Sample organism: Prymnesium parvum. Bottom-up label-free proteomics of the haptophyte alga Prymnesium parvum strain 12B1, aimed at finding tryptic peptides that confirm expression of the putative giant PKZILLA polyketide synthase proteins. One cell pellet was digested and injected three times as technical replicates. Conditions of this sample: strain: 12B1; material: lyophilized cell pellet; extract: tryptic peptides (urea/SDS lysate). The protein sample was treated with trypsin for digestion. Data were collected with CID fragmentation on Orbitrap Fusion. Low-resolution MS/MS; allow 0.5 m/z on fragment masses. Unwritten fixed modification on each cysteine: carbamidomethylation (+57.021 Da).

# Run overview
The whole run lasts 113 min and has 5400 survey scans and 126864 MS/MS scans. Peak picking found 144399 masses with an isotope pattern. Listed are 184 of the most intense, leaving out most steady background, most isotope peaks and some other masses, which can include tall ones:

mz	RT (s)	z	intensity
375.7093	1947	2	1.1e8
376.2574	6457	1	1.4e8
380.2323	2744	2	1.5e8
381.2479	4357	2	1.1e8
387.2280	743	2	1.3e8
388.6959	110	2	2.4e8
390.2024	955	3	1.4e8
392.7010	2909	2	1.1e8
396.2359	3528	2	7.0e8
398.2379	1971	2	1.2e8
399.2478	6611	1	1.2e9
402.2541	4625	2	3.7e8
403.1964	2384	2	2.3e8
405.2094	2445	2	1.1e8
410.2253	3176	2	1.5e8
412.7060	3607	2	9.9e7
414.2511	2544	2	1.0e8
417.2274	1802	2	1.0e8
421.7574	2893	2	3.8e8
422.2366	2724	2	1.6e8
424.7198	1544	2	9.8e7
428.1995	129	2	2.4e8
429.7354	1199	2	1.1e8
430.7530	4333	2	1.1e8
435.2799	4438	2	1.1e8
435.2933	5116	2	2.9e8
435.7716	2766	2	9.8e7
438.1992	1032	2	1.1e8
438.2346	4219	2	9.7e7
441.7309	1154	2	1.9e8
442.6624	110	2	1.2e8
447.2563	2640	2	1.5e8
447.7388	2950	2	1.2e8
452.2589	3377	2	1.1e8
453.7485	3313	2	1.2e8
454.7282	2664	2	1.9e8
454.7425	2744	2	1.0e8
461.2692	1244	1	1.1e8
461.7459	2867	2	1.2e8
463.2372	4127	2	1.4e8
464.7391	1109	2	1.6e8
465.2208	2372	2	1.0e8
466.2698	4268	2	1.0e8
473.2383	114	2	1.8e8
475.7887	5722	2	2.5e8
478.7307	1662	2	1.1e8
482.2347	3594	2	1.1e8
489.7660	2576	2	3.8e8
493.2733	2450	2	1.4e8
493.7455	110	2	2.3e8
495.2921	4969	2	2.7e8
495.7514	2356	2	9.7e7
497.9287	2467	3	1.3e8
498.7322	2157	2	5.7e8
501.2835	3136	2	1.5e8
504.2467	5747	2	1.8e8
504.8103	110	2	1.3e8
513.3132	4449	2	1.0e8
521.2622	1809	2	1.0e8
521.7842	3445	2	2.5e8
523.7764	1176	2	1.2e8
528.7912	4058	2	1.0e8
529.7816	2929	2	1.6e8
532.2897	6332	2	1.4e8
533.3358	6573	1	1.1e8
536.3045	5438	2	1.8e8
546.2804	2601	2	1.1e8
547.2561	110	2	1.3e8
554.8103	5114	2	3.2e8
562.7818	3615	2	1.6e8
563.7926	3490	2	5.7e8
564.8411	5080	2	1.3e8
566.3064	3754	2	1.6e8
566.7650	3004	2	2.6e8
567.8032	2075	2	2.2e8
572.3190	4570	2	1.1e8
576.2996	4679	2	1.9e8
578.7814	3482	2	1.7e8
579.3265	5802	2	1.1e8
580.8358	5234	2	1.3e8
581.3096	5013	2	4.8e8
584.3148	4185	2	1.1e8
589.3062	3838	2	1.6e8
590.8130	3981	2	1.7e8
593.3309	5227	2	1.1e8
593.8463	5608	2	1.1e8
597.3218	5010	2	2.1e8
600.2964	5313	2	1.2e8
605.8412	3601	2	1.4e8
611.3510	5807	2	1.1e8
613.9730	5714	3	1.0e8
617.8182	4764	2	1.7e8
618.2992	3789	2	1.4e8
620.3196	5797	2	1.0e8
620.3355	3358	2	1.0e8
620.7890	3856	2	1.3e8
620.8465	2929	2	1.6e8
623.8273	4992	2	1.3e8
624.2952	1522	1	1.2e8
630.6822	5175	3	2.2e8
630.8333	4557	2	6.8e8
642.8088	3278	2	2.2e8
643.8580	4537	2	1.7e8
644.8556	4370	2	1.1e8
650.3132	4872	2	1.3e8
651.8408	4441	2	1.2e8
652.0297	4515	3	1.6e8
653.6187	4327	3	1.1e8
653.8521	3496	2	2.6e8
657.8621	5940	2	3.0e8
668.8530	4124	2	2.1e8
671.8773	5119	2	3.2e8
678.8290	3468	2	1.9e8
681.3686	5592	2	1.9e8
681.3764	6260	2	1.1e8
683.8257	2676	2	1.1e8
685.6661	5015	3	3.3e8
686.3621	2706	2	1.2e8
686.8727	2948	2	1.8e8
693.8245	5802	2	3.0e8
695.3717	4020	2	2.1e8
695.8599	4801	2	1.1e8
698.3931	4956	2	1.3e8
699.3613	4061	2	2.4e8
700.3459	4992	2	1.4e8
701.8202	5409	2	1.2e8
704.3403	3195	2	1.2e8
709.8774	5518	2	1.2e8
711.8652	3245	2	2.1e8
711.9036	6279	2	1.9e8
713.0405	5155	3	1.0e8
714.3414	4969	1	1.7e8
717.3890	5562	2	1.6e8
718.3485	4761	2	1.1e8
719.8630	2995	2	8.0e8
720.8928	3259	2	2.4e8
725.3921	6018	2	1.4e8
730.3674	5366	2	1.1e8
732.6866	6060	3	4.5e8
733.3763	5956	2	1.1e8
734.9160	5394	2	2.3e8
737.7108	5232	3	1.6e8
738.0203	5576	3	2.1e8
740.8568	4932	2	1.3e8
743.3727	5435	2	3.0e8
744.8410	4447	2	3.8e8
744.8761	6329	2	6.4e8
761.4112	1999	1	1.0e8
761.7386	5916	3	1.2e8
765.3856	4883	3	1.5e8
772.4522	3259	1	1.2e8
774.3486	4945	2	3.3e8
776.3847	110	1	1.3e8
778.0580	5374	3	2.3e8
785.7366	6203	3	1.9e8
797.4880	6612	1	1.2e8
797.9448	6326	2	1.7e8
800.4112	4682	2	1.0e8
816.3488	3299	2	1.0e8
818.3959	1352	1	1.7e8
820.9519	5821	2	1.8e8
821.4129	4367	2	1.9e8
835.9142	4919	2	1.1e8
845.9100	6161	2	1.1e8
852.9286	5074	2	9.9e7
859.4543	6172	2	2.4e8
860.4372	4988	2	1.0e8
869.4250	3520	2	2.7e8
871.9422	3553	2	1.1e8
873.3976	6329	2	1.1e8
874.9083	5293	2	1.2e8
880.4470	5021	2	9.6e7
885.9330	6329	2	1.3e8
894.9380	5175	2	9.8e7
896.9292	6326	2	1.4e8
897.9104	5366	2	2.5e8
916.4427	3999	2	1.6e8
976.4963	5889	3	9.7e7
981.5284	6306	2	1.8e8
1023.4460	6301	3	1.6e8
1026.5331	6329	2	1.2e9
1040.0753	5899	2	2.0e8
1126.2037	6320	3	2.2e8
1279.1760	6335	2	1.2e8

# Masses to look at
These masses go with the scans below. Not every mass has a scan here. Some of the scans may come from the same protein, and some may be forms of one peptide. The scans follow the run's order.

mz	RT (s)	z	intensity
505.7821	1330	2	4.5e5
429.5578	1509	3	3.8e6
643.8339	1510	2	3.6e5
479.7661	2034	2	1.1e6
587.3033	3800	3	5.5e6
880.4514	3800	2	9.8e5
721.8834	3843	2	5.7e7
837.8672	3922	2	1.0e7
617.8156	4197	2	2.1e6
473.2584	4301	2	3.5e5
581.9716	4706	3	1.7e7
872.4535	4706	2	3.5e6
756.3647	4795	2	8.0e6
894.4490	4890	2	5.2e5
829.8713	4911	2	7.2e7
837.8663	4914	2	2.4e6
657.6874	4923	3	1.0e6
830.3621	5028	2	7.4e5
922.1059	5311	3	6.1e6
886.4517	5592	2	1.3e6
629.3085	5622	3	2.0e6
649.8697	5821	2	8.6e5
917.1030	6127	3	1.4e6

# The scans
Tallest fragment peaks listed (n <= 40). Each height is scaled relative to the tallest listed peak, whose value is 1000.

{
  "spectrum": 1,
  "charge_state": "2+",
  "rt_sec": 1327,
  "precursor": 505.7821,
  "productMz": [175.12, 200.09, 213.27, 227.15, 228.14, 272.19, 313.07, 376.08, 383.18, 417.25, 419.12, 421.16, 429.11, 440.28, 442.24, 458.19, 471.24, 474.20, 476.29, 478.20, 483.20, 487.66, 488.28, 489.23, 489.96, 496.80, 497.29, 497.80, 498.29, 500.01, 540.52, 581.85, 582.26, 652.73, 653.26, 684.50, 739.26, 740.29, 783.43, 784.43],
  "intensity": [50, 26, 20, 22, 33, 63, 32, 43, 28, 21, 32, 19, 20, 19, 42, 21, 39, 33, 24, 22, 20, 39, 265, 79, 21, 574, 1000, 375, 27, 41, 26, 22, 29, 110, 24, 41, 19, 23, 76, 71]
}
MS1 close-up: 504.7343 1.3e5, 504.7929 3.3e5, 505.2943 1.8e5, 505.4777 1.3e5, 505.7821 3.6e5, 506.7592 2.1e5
Annotated peaks:
200.09: a2
496.80: p-H2O++
684.50: y6
783.43: y7
Peptide matches:
- QVVSVDHVK [0.90]
Source protein: F-actin-capping protein subunit alpha (AB1Y20_008892, A0AB34K013)

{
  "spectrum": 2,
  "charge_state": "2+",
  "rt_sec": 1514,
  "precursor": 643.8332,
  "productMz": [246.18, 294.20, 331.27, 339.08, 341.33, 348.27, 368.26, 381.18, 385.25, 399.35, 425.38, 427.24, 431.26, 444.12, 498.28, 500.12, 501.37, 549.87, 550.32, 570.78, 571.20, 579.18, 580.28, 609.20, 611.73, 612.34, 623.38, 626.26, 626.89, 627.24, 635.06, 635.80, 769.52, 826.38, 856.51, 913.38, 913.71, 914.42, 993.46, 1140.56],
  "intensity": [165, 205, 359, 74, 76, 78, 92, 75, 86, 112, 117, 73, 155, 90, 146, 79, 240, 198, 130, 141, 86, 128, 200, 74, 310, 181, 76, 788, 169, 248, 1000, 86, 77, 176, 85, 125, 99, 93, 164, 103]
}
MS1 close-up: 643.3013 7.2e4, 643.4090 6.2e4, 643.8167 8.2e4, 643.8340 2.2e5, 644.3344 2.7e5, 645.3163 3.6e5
Annotated peaks:
246.18: b3
294.20: y2
385.25: y6++
431.26: y3
444.12: b5-NH3
500.12: b6-H2O
549.87: y10++
570.78: b11++
623.38: y5-H2O
635.06: p-H2O++
769.52: y6
826.38: y7
856.51: b9
913.38: y8
993.46: b10
1140.56: b11
Peptide matches:
- GMGQSGKPLHFK [0.99]
Source protein: Peptidyl-prolyl cis-trans isomerase (AB1Y20_022362, A0AB34JIL1)

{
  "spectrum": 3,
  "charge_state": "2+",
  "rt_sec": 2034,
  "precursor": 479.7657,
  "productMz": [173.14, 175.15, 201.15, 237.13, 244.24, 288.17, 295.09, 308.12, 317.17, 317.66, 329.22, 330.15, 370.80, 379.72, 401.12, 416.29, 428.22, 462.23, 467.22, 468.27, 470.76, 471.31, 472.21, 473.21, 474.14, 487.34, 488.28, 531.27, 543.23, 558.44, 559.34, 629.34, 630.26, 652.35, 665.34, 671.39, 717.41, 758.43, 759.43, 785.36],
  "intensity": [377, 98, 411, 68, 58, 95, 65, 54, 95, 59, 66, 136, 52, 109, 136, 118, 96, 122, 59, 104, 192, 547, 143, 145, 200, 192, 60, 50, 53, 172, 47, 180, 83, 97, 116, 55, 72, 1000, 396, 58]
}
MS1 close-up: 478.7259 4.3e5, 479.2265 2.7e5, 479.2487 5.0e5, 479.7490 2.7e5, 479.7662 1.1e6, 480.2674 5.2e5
Annotated peaks:
173.14: a2
175.15: y1
201.15: b2
244.24: y4++
288.17: y2
330.15: b3
370.80: y7-H2O++
379.72: y7++
401.12: b4
416.29: y3
470.76: p-H2O++
487.34: y4
488.28: y4 iso1
543.23: b6
558.44: y5
559.34: y5 iso1
629.34: y6
630.26: y6 iso1
671.39: b7
758.43: y7
759.43: y7 iso1
Peptide matches:
- TVEAAAQLR [0.99]
Source protein: F-actin-capping protein subunit alpha (AB1Y20_008892, A0AB34K013)

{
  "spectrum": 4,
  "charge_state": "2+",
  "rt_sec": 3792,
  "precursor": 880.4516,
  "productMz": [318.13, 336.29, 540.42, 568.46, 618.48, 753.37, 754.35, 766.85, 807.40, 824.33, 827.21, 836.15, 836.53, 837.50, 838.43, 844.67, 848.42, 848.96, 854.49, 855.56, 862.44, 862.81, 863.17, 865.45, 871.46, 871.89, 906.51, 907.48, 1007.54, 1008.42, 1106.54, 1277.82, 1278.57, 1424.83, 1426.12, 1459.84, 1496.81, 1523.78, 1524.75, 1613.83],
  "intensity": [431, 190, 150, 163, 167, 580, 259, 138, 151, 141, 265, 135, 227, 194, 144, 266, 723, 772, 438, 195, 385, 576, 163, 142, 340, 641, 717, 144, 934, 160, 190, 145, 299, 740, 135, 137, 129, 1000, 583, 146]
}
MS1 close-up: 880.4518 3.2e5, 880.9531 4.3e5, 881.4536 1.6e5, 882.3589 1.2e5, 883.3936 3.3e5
Annotated peaks:
318.13: b3-H2O
336.29: b3
540.42: b5
753.37: b7
754.35: b7 iso1
807.40: b15++
836.53: b8-H2O
854.49: b8
855.56: b8 iso1
871.89: p-H2O++
906.51: y8
907.48: y8 iso1
1007.54: y9
1008.42: y9 iso1
1106.54: y10
1277.82: y12
1424.83: y13
1496.81: b14-H2O
1523.78: y14
1524.75: y14 iso1
1613.83: b15
Peptide matches:
- HVVFGNVTPETM[+15.9949]SVVK [0.99]
Source protein: Peptidyl-prolyl cis-trans isomerase (AB1Y20_022362, A0AB34JIL1)

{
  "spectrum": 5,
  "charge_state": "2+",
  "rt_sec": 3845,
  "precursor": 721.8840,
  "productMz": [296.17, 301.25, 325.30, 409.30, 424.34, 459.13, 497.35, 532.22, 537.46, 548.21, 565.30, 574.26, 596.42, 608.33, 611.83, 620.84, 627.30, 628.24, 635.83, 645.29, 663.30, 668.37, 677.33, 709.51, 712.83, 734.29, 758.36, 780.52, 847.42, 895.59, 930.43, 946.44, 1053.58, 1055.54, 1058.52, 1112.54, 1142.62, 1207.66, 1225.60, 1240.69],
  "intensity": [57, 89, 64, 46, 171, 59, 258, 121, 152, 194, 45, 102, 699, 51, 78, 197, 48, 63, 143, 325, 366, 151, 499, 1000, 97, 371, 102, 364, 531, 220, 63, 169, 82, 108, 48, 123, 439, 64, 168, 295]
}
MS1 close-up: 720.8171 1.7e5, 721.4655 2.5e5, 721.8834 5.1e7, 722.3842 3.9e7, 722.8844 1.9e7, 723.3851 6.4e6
Annotated peaks:
301.25: b3
497.35: b5
548.21: y5
596.42: b6
611.83: b12-H2O++
620.84: b12++
635.83: y12++
645.29: y6-H2O
663.30: y6
677.33: b13++
709.51: b7
712.83: p-H2O++
734.29: y7
780.52: b8
847.42: y8
895.59: b9
946.44: y9
1055.54: b10
1112.54: b11
1142.62: y11
1240.69: b12
Peptide matches:
- TAKPVVIADCGQLA [0.99]
Source protein: Peptidyl-prolyl cis-trans isomerase (AB1Y20_022362, A0AB34JIL1)

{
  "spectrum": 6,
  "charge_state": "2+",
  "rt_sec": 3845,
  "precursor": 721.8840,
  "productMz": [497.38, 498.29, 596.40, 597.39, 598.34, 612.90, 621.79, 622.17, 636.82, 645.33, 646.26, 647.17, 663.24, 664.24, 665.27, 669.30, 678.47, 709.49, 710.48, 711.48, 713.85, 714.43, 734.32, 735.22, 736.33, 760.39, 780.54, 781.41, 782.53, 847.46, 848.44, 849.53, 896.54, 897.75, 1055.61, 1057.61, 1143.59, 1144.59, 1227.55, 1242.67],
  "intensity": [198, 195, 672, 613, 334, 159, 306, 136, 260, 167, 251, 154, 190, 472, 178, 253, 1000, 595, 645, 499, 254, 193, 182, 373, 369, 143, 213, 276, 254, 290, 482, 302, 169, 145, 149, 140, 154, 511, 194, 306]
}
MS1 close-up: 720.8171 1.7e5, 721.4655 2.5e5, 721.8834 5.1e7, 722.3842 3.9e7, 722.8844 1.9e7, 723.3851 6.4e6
The same precursor as scan 5 and at about the same time. Shared peaks include that scan's b5, b6, b7, b8, b10, y6, y7 and y8.
Annotated peaks:
497.38: b5
596.40: b6
645.33: y6-H2O
646.26: y6-NH3
663.24: y6
709.49: b7
734.32: y7
780.54: b8
847.46: y8
1055.61: b10
Peptide matches:
- TAKPVVIADCGQLA [0.90]
Source protein: Peptidyl-prolyl cis-trans isomerase (AB1Y20_022362, A0AB34JIL1)

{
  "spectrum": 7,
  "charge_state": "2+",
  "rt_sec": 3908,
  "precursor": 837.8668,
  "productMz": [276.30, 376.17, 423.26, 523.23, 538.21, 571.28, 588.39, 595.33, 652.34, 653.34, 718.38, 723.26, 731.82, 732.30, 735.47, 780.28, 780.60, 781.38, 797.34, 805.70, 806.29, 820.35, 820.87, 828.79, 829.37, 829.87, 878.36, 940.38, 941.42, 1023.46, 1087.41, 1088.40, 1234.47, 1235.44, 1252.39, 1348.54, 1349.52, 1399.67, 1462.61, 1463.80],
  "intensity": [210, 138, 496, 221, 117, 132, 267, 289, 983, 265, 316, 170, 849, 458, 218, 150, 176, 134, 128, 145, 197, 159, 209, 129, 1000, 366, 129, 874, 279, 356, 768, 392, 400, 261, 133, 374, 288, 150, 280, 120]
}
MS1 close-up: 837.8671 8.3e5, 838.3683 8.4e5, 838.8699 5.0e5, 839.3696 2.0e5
Annotated peaks:
276.30: y2
423.26: y3
538.21: y4
571.28: b5-NH3
588.39: b5
595.33: y5
652.34: y6
653.34: y6 iso1
718.38: b6-NH3
731.82: y12++
735.47: b6
780.28: y7
828.79: p-H2O++
878.36: b7-NH3
940.38: y8
941.42: y8 iso1
1023.46: b8
1087.41: y9
1088.40: y9 iso1
1234.47: y10
1235.44: y10 iso1
1252.39: b11
1348.54: y11
1349.52: y11 iso1
1399.67: b12
1462.61: y12
1463.80: y12 iso1
Peptide matches:
- VINNFM[+15.9949]CQGGDFTR [0.99]
Source protein: Peptidyl-prolyl cis-trans isomerase (AB1Y20_022362, A0AB34JIL1)

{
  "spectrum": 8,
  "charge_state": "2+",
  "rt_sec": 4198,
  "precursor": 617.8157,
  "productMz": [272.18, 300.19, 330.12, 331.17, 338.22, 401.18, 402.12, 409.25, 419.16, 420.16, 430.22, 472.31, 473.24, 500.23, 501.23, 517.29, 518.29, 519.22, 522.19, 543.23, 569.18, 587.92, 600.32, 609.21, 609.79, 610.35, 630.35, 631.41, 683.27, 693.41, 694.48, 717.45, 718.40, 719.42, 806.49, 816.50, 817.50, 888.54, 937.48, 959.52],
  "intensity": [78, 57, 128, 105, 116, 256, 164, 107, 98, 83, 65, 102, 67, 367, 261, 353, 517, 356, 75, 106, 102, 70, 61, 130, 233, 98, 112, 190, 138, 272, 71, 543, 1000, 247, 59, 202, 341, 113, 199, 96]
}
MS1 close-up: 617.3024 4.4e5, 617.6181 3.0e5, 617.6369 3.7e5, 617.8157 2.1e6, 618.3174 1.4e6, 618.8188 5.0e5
Annotated peaks:
330.12: b3-H2O
401.18: b4-H2O
419.16: b4
500.23: b5-H2O
517.29: y5
518.29: b5
630.35: y6
717.45: y7
718.40: b7
719.42: b7 iso1
816.50: y8
959.52: b10
Peptide matches:
- EFAAVSLPSGEK [0.99]
Source protein: F-actin-capping protein subunit alpha (AB1Y20_008892, A0AB34K013)

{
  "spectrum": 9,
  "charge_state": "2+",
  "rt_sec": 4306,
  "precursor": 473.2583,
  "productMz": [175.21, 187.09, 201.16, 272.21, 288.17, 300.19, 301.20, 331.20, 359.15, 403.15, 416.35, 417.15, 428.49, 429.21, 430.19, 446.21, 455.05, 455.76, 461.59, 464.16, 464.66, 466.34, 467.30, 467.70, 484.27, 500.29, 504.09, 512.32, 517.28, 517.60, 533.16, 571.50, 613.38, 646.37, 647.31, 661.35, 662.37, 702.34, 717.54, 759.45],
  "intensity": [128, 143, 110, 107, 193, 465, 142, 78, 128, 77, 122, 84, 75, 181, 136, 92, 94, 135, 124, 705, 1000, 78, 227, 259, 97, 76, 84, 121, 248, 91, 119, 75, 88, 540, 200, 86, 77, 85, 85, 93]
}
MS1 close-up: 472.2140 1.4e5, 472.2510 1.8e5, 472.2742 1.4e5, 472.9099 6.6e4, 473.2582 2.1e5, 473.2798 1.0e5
Annotated peaks:
175.21: y1
272.21: a2
288.17: y2
300.19: b2
416.35: y3
429.21: b3
464.66: p-H2O++
500.29: y4-NH3
512.32: b4-H2O
517.28: y4
646.37: y5
647.31: y5 iso1
Peptide matches:
- LWETQLR [0.80]

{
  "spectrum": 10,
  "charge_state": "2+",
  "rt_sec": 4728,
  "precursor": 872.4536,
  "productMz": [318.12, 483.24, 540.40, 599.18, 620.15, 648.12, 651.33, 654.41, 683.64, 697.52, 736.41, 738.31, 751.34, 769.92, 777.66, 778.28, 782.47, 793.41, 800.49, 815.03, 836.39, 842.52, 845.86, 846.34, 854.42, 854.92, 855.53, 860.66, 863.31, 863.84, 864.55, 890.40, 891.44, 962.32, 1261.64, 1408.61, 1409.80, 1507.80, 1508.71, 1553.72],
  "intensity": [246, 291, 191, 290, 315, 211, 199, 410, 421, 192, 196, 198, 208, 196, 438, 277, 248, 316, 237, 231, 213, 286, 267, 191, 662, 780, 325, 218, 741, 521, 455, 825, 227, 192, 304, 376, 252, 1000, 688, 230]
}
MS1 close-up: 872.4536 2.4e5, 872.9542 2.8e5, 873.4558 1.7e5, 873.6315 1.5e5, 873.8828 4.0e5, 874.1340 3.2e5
Against scan 4, the neutral mass is about 16.00 Da lighter. The peaks in common include scan 4's b5 and b8. Shifted by that mass: scan 4's y8 to 890.40, y12 to 1261.64, y13 to 1408.61, y14 to 1507.80.
Annotated peaks:
318.12: b3-H2O
483.24: b4
540.40: b5
654.41: b6
736.41: b7-NH3
793.41: y7
836.39: b8-H2O
854.42: b8
863.31: p-H2O++
890.40: y8
891.44: y8 iso1
1261.64: y12
1408.61: y13
1409.80: y13 iso1
1507.80: y14
1508.71: y14 iso1
Peptide matches:
- HVVFGNVTPETMSVVK [0.90]
Source protein: Peptidyl-prolyl cis-trans isomerase (AB1Y20_022362, A0AB34JIL1)

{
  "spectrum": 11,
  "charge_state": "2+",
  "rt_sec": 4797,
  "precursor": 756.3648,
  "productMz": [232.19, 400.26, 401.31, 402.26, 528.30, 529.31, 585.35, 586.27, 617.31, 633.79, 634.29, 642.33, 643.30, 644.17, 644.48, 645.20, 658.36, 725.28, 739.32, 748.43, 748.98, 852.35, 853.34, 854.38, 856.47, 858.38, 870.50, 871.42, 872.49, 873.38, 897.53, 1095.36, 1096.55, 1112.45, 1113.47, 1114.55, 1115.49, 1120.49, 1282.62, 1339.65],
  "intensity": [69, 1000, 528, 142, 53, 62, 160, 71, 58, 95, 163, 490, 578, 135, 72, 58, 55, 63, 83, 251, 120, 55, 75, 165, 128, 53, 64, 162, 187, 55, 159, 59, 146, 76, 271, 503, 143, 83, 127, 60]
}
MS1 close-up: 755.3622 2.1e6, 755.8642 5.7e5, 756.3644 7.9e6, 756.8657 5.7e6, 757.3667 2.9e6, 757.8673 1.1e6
Annotated peaks:
232.19: y2
400.26: y4
528.30: y5
585.35: y6
586.27: y6 iso1
633.79: y12++
642.33: y7
739.32: b6-H2O
852.35: b7-H2O
856.47: y9
870.50: b7
1095.36: b10-NH3
1112.45: b10
Peptide matches:
- VFFDM[+15.9949]TIGGQPAGR [0.99]
Source protein: Peptidyl-prolyl cis-trans isomerase (AB1Y20_022362, A0AB34JIL1)

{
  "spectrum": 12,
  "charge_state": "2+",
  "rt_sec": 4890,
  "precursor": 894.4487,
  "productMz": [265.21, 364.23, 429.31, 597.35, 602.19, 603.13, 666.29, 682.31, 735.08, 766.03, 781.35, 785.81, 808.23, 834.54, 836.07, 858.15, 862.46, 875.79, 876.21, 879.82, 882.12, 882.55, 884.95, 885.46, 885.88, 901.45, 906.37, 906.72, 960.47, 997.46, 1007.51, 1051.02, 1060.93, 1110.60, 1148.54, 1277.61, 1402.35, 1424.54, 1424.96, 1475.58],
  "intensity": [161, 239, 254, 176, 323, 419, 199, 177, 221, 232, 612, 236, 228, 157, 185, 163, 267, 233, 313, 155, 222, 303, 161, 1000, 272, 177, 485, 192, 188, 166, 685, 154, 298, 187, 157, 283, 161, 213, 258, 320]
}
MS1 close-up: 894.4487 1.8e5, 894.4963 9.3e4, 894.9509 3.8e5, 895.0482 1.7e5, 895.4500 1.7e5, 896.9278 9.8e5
Annotated peaks:
265.21: b2
364.23: b3
682.31: b6
781.35: b7
882.55: b8
885.46: p-H2O++
906.37: y8
1007.51: y9
1277.61: y12
1424.54: y13
Peptide matches:
- [+27.9949]-HVVFGNVTPETM[+15.9949]SVVK [0.30]
Source protein: Peptidyl-prolyl cis-trans isomerase (AB1Y20_022362, A0AB34JIL1), if the peptide is right

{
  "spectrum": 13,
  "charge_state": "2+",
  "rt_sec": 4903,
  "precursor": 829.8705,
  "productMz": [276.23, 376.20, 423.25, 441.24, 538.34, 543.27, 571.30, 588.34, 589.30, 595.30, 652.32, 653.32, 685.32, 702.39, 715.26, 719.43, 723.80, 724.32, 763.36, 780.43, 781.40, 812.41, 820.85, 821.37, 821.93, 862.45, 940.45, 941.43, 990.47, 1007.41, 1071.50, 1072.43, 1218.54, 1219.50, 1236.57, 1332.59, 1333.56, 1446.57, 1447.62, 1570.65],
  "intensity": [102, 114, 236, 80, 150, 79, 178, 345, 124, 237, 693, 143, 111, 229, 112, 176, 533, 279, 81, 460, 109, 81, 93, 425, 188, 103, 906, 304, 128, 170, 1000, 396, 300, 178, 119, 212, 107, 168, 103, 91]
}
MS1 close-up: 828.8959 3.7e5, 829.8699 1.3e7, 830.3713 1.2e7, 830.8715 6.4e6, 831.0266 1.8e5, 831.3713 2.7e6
Against scan 7, the neutral mass is about 15.99 Da lighter. Recurring here: that scan's b5, y2, y4, y5, y6, y7 and y8. Moved by the same mass: that scan's b6 to 719.43, b8 to 1007.41, b11 to 1236.57, y9 to 1071.50, y10 to 1218.54.
Annotated peaks:
276.23: y2
423.25: y3 or b4-H2O
441.24: b4
538.34: y4
571.30: b5-NH3
588.34: b5
589.30: b5 iso1
595.30: y5
652.32: y6
653.32: y6 iso1
702.39: b6-NH3
719.43: b6
723.80: y12++
763.36: y7-NH3
780.43: y7
781.40: y7 iso1
821.37: p-H2O++
862.45: b7-NH3
940.45: y8
941.43: y8 iso1
990.47: b8-NH3
1007.41: b8
1071.50: y9
1072.43: y9 iso1
1218.54: y10
1236.57: b11
1332.59: y11
1333.56: y11 iso1
1446.57: y12
1447.62: y12 iso1
Peptide matches:
- VINNFMCQGGDFTR [0.99]
Source protein: Peptidyl-prolyl cis-trans isomerase (AB1Y20_022362, A0AB34JIL1)

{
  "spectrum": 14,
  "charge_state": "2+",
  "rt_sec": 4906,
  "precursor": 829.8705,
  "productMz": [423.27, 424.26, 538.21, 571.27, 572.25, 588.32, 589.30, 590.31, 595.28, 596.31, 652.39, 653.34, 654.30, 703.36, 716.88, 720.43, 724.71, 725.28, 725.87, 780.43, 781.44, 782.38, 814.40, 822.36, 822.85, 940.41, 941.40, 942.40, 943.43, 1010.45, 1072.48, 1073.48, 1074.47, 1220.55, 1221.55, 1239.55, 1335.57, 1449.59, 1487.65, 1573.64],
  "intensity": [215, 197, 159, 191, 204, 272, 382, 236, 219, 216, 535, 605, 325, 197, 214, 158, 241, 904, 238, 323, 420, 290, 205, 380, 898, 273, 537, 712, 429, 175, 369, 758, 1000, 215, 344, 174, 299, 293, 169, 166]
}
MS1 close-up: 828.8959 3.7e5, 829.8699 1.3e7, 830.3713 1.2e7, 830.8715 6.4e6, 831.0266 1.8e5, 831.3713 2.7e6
The same precursor as scan 13 and at about the same time. Shared peaks include that scan's b5, y4, y5, y6, y7 and y8.
Annotated peaks:
423.27: y3 or b4-H2O
538.21: y4
571.27: b5-NH3
588.32: b5
595.28: y5
652.39: y6
780.43: y7
940.41: y8
Peptide matches:
- VINNFMCQGGDFTR [0.90]
Source protein: Peptidyl-prolyl cis-trans isomerase (AB1Y20_022362, A0AB34JIL1)

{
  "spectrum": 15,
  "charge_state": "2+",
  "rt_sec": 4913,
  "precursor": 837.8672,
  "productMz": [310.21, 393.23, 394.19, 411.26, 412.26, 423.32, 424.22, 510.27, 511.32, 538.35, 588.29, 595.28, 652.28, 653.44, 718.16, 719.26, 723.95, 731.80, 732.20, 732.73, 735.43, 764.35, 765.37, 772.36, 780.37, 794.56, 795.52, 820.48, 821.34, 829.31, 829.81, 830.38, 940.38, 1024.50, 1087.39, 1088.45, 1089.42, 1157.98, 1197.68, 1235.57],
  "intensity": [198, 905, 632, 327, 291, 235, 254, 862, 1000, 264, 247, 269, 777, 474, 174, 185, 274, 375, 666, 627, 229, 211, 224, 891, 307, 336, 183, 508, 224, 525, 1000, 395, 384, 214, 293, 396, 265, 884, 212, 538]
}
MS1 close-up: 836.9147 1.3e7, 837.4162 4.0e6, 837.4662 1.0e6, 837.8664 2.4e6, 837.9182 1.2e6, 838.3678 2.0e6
The same precursor as scan 7, but 17 min later. Shared peaks include that scan's b6, y4, y5, y6, y7, y8, y9 and y12++.
Annotated peaks:
310.21: b3-NH3
423.32: y3 or b4-H2O
424.22: b4-NH3
538.35: y4
588.29: b5
595.28: y5
652.28: y6
731.80: y12++
735.43: b6
780.37: y7
829.31: p-H2O++
829.81: p-NH3++
940.38: y8
1087.39: y9
Peptide matches:
- VINNFM[+15.9949]CQGGDFTR [0.99]
Source protein: Peptidyl-prolyl cis-trans isomerase (AB1Y20_022362, A0AB34JIL1)

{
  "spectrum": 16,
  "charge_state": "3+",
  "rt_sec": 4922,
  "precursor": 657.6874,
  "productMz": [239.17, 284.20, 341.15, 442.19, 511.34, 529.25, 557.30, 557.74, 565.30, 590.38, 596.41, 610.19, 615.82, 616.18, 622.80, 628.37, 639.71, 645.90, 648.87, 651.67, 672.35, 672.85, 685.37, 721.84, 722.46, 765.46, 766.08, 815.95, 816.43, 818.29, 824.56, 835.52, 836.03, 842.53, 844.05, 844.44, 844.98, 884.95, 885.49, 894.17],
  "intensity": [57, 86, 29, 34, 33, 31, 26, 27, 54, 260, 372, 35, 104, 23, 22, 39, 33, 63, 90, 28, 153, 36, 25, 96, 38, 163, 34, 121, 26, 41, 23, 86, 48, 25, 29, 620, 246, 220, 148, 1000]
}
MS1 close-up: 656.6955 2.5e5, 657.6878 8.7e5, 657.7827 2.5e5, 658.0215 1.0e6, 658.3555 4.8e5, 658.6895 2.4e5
Annotated peaks:
284.20: b3
341.15: b4
442.19: b5
511.34: b6-H2O
529.25: b6
565.30: y9++
590.38: y5-NH3 or y16-H2O+++
596.41: y16+++
615.82: y10++
628.37: b7
672.35: y11++
721.84: y12++
765.46: y13++
815.95: y14++
824.56: b9-H2O
835.52: y15-H2O++
842.53: b9
844.44: y15++
884.95: y16-H2O++
894.17: y16++
Peptide matches:
- ALVGTSVLTQQHELSM[+15.9949]LK [0.90]
Source protein: F-actin-capping protein subunit alpha (AB1Y20_008892, A0AB34K013)

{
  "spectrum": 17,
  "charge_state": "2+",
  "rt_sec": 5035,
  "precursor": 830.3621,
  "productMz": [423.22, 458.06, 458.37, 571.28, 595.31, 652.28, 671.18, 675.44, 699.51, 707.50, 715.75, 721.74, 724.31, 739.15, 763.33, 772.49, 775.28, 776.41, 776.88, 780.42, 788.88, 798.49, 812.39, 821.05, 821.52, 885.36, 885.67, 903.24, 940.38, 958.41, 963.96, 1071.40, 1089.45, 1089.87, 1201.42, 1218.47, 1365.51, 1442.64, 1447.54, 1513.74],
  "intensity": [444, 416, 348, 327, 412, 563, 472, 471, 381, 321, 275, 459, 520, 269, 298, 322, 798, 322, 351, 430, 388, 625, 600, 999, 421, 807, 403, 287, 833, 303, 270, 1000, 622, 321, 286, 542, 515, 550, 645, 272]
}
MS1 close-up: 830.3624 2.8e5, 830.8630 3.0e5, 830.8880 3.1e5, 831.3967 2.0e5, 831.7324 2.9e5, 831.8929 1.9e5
Against scan 13, the neutral mass is about 0.98 Da heavier. The peaks in common include scan 13's y5, y6, y7, y8, y9 and y10.
Annotated peaks:
423.22: y3
571.28: b5-H2O
595.31: y5
652.28: y6
715.75: y12-H2O++ or y12-NH3++
724.31: y12++
763.33: y7-NH3
780.42: y7
821.05: p-H2O++
940.38: y8
1071.40: y9
1201.42: y10-NH3
1218.47: y10
1447.54: y12
Peptide matches:
- VINN[+0.9840]FMCQGGDFTR [0.65]
- VIN[+0.9840]NFMCQGGDFTR [0.30]
These differ only in where the modification sits.
Source protein: Peptidyl-prolyl cis-trans isomerase (AB1Y20_022362, A0AB34JIL1)

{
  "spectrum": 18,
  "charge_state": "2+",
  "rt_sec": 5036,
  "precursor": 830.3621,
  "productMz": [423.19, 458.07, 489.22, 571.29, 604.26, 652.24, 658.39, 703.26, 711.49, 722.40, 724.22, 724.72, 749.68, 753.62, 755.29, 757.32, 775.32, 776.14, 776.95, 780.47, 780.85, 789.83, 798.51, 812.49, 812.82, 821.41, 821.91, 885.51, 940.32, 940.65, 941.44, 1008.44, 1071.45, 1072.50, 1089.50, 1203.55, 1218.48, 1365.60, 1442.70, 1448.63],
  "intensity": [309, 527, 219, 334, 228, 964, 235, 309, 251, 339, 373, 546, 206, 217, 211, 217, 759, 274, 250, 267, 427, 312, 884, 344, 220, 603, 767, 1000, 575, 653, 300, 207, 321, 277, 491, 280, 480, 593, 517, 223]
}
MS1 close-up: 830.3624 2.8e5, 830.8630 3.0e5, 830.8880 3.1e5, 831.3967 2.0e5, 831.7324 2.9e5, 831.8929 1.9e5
Compared with scan 13, the neutral mass is about 0.98 Da heavier. The peaks in common include scan 13's y6, y7, y8, y9, y10 and y12++.
Annotated peaks:
423.19: y3
571.29: b5-H2O
652.24: y6
658.39: y11-H2O++
703.26: b6-NH3
724.22: y12++
780.47: y7
780.85: y13++
821.41: p-H2O++
940.32: y8
1008.44: b8
1071.45: y9
1072.50: y9 iso1
1218.48: y10
Peptide matches:
- VINN[+0.9840]FMCQGGDFTR [0.75]
- VIN[+0.9840]NFMCQGGDFTR [0.25]
These differ only in where the modification sits.
Source protein: Peptidyl-prolyl cis-trans isomerase (AB1Y20_022362, A0AB34JIL1)

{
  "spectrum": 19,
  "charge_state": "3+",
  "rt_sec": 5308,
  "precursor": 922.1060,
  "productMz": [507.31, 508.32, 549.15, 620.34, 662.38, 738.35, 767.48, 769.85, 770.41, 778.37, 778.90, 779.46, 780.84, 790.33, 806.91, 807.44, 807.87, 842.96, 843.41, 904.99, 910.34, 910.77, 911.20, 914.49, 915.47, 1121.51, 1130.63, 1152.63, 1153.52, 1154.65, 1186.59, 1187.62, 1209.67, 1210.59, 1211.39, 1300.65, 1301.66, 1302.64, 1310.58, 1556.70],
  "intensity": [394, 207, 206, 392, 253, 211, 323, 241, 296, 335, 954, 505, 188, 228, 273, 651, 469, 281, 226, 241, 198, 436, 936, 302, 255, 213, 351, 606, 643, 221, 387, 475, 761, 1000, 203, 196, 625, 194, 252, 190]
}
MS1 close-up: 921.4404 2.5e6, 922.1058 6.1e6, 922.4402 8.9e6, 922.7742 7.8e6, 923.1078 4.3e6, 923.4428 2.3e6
Annotated peaks:
507.31: y4
620.34: y5
662.38: b7
767.48: y6
778.37: y14++
780.84: b17-H2O++
790.33: b17++
806.91: y15++
914.49: y7
1152.63: b12
1186.59: y10
1209.67: b24++ or b13
1300.65: y11
Peptide matches:
- HTGPGVLSM[+15.9949]ANAGPGTNGSQFFLCTVK [0.90]
Source protein: Peptidyl-prolyl cis-trans isomerase (AB1Y20_022362, A0AB34JIL1)

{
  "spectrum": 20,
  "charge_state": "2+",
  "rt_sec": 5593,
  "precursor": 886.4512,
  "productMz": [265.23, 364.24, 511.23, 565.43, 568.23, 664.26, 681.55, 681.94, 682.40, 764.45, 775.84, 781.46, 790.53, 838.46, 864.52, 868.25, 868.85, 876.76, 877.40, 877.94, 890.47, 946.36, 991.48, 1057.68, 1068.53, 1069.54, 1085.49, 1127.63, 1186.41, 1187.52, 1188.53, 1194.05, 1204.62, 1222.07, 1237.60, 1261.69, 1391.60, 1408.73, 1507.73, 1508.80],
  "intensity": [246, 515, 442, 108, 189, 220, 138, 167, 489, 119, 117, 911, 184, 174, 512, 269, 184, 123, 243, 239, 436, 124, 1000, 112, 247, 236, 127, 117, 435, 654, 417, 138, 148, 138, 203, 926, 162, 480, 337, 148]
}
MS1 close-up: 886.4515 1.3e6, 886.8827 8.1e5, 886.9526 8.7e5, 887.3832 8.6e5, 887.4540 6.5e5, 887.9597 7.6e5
Relative to scan 10, this peptide measures about 28.00 Da heavier. The peaks in common include scan 10's y8, y12, y13 and y14. Shifted by that mass: that scan's b4 to 511.23, b5 to 568.23, b6 to 682.40.
Annotated peaks:
265.23: b2
364.24: b3
511.23: b4
568.23: b5
664.26: y6 or b6-H2O
682.40: b6
764.45: b7-NH3
781.46: b7
864.52: b8-H2O
877.40: p-H2O++
890.47: y8
991.48: y9
1204.62: y11
1261.69: y12
1391.60: y13-NH3
1408.73: y13
1507.73: y14
Peptide matches:
- [+27.9949]-HVVFGNVTPETMSVVK [0.85]
Source protein: Peptidyl-prolyl cis-trans isomerase (AB1Y20_022362, A0AB34JIL1)

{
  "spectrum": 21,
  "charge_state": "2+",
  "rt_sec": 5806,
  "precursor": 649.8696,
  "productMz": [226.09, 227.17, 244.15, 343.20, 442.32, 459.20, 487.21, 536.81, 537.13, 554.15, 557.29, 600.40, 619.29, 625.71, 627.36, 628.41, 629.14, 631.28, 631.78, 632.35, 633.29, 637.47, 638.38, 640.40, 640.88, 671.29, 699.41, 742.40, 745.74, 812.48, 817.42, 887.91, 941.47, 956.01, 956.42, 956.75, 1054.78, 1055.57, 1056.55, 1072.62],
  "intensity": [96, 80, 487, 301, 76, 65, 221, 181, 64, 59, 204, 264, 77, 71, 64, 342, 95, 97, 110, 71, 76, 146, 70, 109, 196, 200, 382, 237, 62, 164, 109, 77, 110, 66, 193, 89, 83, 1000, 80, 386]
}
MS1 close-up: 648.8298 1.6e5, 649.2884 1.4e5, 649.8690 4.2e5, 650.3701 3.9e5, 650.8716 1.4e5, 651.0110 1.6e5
Annotated peaks:
226.09: y2-H2O
244.15: y2
343.20: y3
442.32: y4
459.20: a4
487.21: b4
536.81: y10++
557.29: y5
600.40: b5
628.41: y6
640.88: p-H2O++
671.29: b6
699.41: y7
742.40: b7
812.48: y8
941.47: y9
956.42: b9
1055.57: b10
1056.55: b10 iso1
1072.62: y10
Peptide matches:
- IIMELAADVVPK [0.99]
Source protein: Peptidyl-prolyl cis-trans isomerase (AB1Y20_022362, A0AB34JIL1)

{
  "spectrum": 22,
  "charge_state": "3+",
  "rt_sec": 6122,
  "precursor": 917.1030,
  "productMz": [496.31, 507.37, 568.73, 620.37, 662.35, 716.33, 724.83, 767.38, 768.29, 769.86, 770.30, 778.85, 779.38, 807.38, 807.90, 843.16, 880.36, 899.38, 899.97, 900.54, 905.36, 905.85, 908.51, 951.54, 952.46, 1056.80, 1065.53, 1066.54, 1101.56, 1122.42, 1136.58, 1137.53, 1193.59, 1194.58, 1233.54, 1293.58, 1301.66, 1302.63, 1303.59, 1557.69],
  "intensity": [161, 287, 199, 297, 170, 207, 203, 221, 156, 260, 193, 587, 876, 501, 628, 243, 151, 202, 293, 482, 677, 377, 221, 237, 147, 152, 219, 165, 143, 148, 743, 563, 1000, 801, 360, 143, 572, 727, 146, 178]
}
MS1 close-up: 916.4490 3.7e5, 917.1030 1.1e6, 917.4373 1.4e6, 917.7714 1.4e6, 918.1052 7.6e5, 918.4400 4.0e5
Compared with scan 19, this peptide measures about 15.01 Da lighter. Recurring here: that scan's b7, y4, y5, y6, y14++ and y15++.
Annotated peaks:
507.37: y4
568.73: b12++
620.37: y5
662.35: b7
716.33: b16-NH3++ or b16-H2O++
724.83: b16++
767.38: y6
769.86: y14-H2O++
778.85: y14++
807.38: y15++
843.16: y16++
880.36: b9
899.97: y17++
951.54: b10
952.46: b10 iso1
1065.53: b11 or b22++
1122.42: b23++
1136.58: b12
1137.53: b12 iso1
1193.59: b13
1194.58: b13 iso1
1293.58: b26-NH3++ or b26-H2O++
1301.66: y11
Peptide matches:
- HTGPGVLSMANAGPGTN[+0.9840]GSQFFLCTVK [0.75]
- HTGPGVLSMANAGPGTNGSQ[+0.9840]FFLCTVK [0.05]
These differ only in where the modification sits.
Source protein: Peptidyl-prolyl cis-trans isomerase (AB1Y20_022362, A0AB34JIL1)

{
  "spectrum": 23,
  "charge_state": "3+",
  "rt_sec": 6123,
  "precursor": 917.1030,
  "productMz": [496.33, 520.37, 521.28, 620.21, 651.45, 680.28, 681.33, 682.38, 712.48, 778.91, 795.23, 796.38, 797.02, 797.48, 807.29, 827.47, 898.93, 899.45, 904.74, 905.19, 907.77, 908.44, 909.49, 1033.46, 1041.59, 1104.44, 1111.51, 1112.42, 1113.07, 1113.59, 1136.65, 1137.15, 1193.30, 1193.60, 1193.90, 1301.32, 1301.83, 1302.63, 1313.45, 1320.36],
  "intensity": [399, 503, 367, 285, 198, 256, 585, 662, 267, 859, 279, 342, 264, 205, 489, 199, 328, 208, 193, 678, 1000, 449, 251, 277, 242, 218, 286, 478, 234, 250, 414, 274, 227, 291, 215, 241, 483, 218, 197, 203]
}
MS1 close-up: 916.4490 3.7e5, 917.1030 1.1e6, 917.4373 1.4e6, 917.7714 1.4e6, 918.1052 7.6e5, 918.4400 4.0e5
Annotated peaks:
620.21: y5
651.45: y11++
778.91: y14++
807.29: y15++
1111.51: y9-H2O
1113.07: b23-H2O++
1136.65: b12
1193.30: b24-H2O++
1193.60: b13
1301.83: y11
1302.63: y11 iso1
Peptide matches:
- HTGPGVLSMANAGPGTN[+0.9840]GSQFFLCTVK [0.50]
Source protein: Peptidyl-prolyl cis-trans isomerase (AB1Y20_022362, A0AB34JIL1), if the peptide is right

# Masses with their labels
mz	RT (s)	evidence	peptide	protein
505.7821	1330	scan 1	QVVSVDHVK	F-actin-capping protein subunit alpha (A0AB34K013)
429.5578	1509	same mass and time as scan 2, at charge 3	GMGQSGKPLHFK	Peptidyl-prolyl cis-trans isomerase (A0AB34JIL1)
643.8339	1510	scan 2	GMGQSGKPLHFK	Peptidyl-prolyl cis-trans isomerase (A0AB34JIL1)
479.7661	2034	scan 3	TVEAAAQLR	F-actin-capping protein subunit alpha (A0AB34K013)
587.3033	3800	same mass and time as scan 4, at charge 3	HVVFGNVTPETM[+15.9949]SVVK	Peptidyl-prolyl cis-trans isomerase (A0AB34JIL1)
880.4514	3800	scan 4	HVVFGNVTPETM[+15.9949]SVVK	Peptidyl-prolyl cis-trans isomerase (A0AB34JIL1)
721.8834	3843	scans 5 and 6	TAKPVVIADCGQLA	Peptidyl-prolyl cis-trans isomerase (A0AB34JIL1)
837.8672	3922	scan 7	VINNFM[+15.9949]CQGGDFTR	Peptidyl-prolyl cis-trans isomerase (A0AB34JIL1)
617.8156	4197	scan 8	EFAAVSLPSGEK	F-actin-capping protein subunit alpha (A0AB34K013)
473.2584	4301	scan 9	LWETQLR (uncertain)	-
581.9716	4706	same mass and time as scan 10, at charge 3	HVVFGNVTPETMSVVK	Peptidyl-prolyl cis-trans isomerase (A0AB34JIL1)
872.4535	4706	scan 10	HVVFGNVTPETMSVVK	Peptidyl-prolyl cis-trans isomerase (A0AB34JIL1)
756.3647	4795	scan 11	VFFDM[+15.9949]TIGGQPAGR	Peptidyl-prolyl cis-trans isomerase (A0AB34JIL1)
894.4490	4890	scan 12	[+27.9949]-HVVFGNVTPETM[+15.9949]SVVK (only a guess)	Peptidyl-prolyl cis-trans isomerase (A0AB34JIL1), if the peptide is right
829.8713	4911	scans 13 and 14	VINNFMCQGGDFTR	Peptidyl-prolyl cis-trans isomerase (A0AB34JIL1)
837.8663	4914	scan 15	VINNFM[+15.9949]CQGGDFTR	Peptidyl-prolyl cis-trans isomerase (A0AB34JIL1)
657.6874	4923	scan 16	ALVGTSVLTQQHELSM[+15.9949]LK	F-actin-capping protein subunit alpha (A0AB34K013)
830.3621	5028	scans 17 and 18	VINN[+0.9840]FMCQGGDFTR (site uncertain)	Peptidyl-prolyl cis-trans isomerase (A0AB34JIL1)
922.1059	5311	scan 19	HTGPGVLSM[+15.9949]ANAGPGTNGSQFFLCTVK	Peptidyl-prolyl cis-trans isomerase (A0AB34JIL1)
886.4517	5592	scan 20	[+27.9949]-HVVFGNVTPETMSVVK	Peptidyl-prolyl cis-trans isomerase (A0AB34JIL1)
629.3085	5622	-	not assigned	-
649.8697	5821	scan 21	IIMELAADVVPK	Peptidyl-prolyl cis-trans isomerase (A0AB34JIL1)
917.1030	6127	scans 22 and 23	HTGPGVLSMANAGPGTN[+0.9840]GSQFFLCTVK (site uncertain)	Peptidyl-prolyl cis-trans isomerase (A0AB34JIL1)

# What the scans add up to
- Scans 1, 3, 8 and 16: 4 peptides of F-actin-capping protein subunit alpha (AB1Y20_008892, A0AB34K013). These scans cover residues 37-54, 60-71, 92-100 and 116-124 of its 293 residues.
- Scans 2, 4, 5, 6, 7, 10, 11, 13, 14, 15, 17, 18, 19, 20, 21 and 22: 7 peptides of Peptidyl-prolyl cis-trans isomerase (AB1Y20_022362, A0AB34JIL1). These scans cover residues 6-31, 45-56, 63-76, 99-125, 133-148 and 160-173 of its 173 residues. Scans 12 and 23 may belong here too.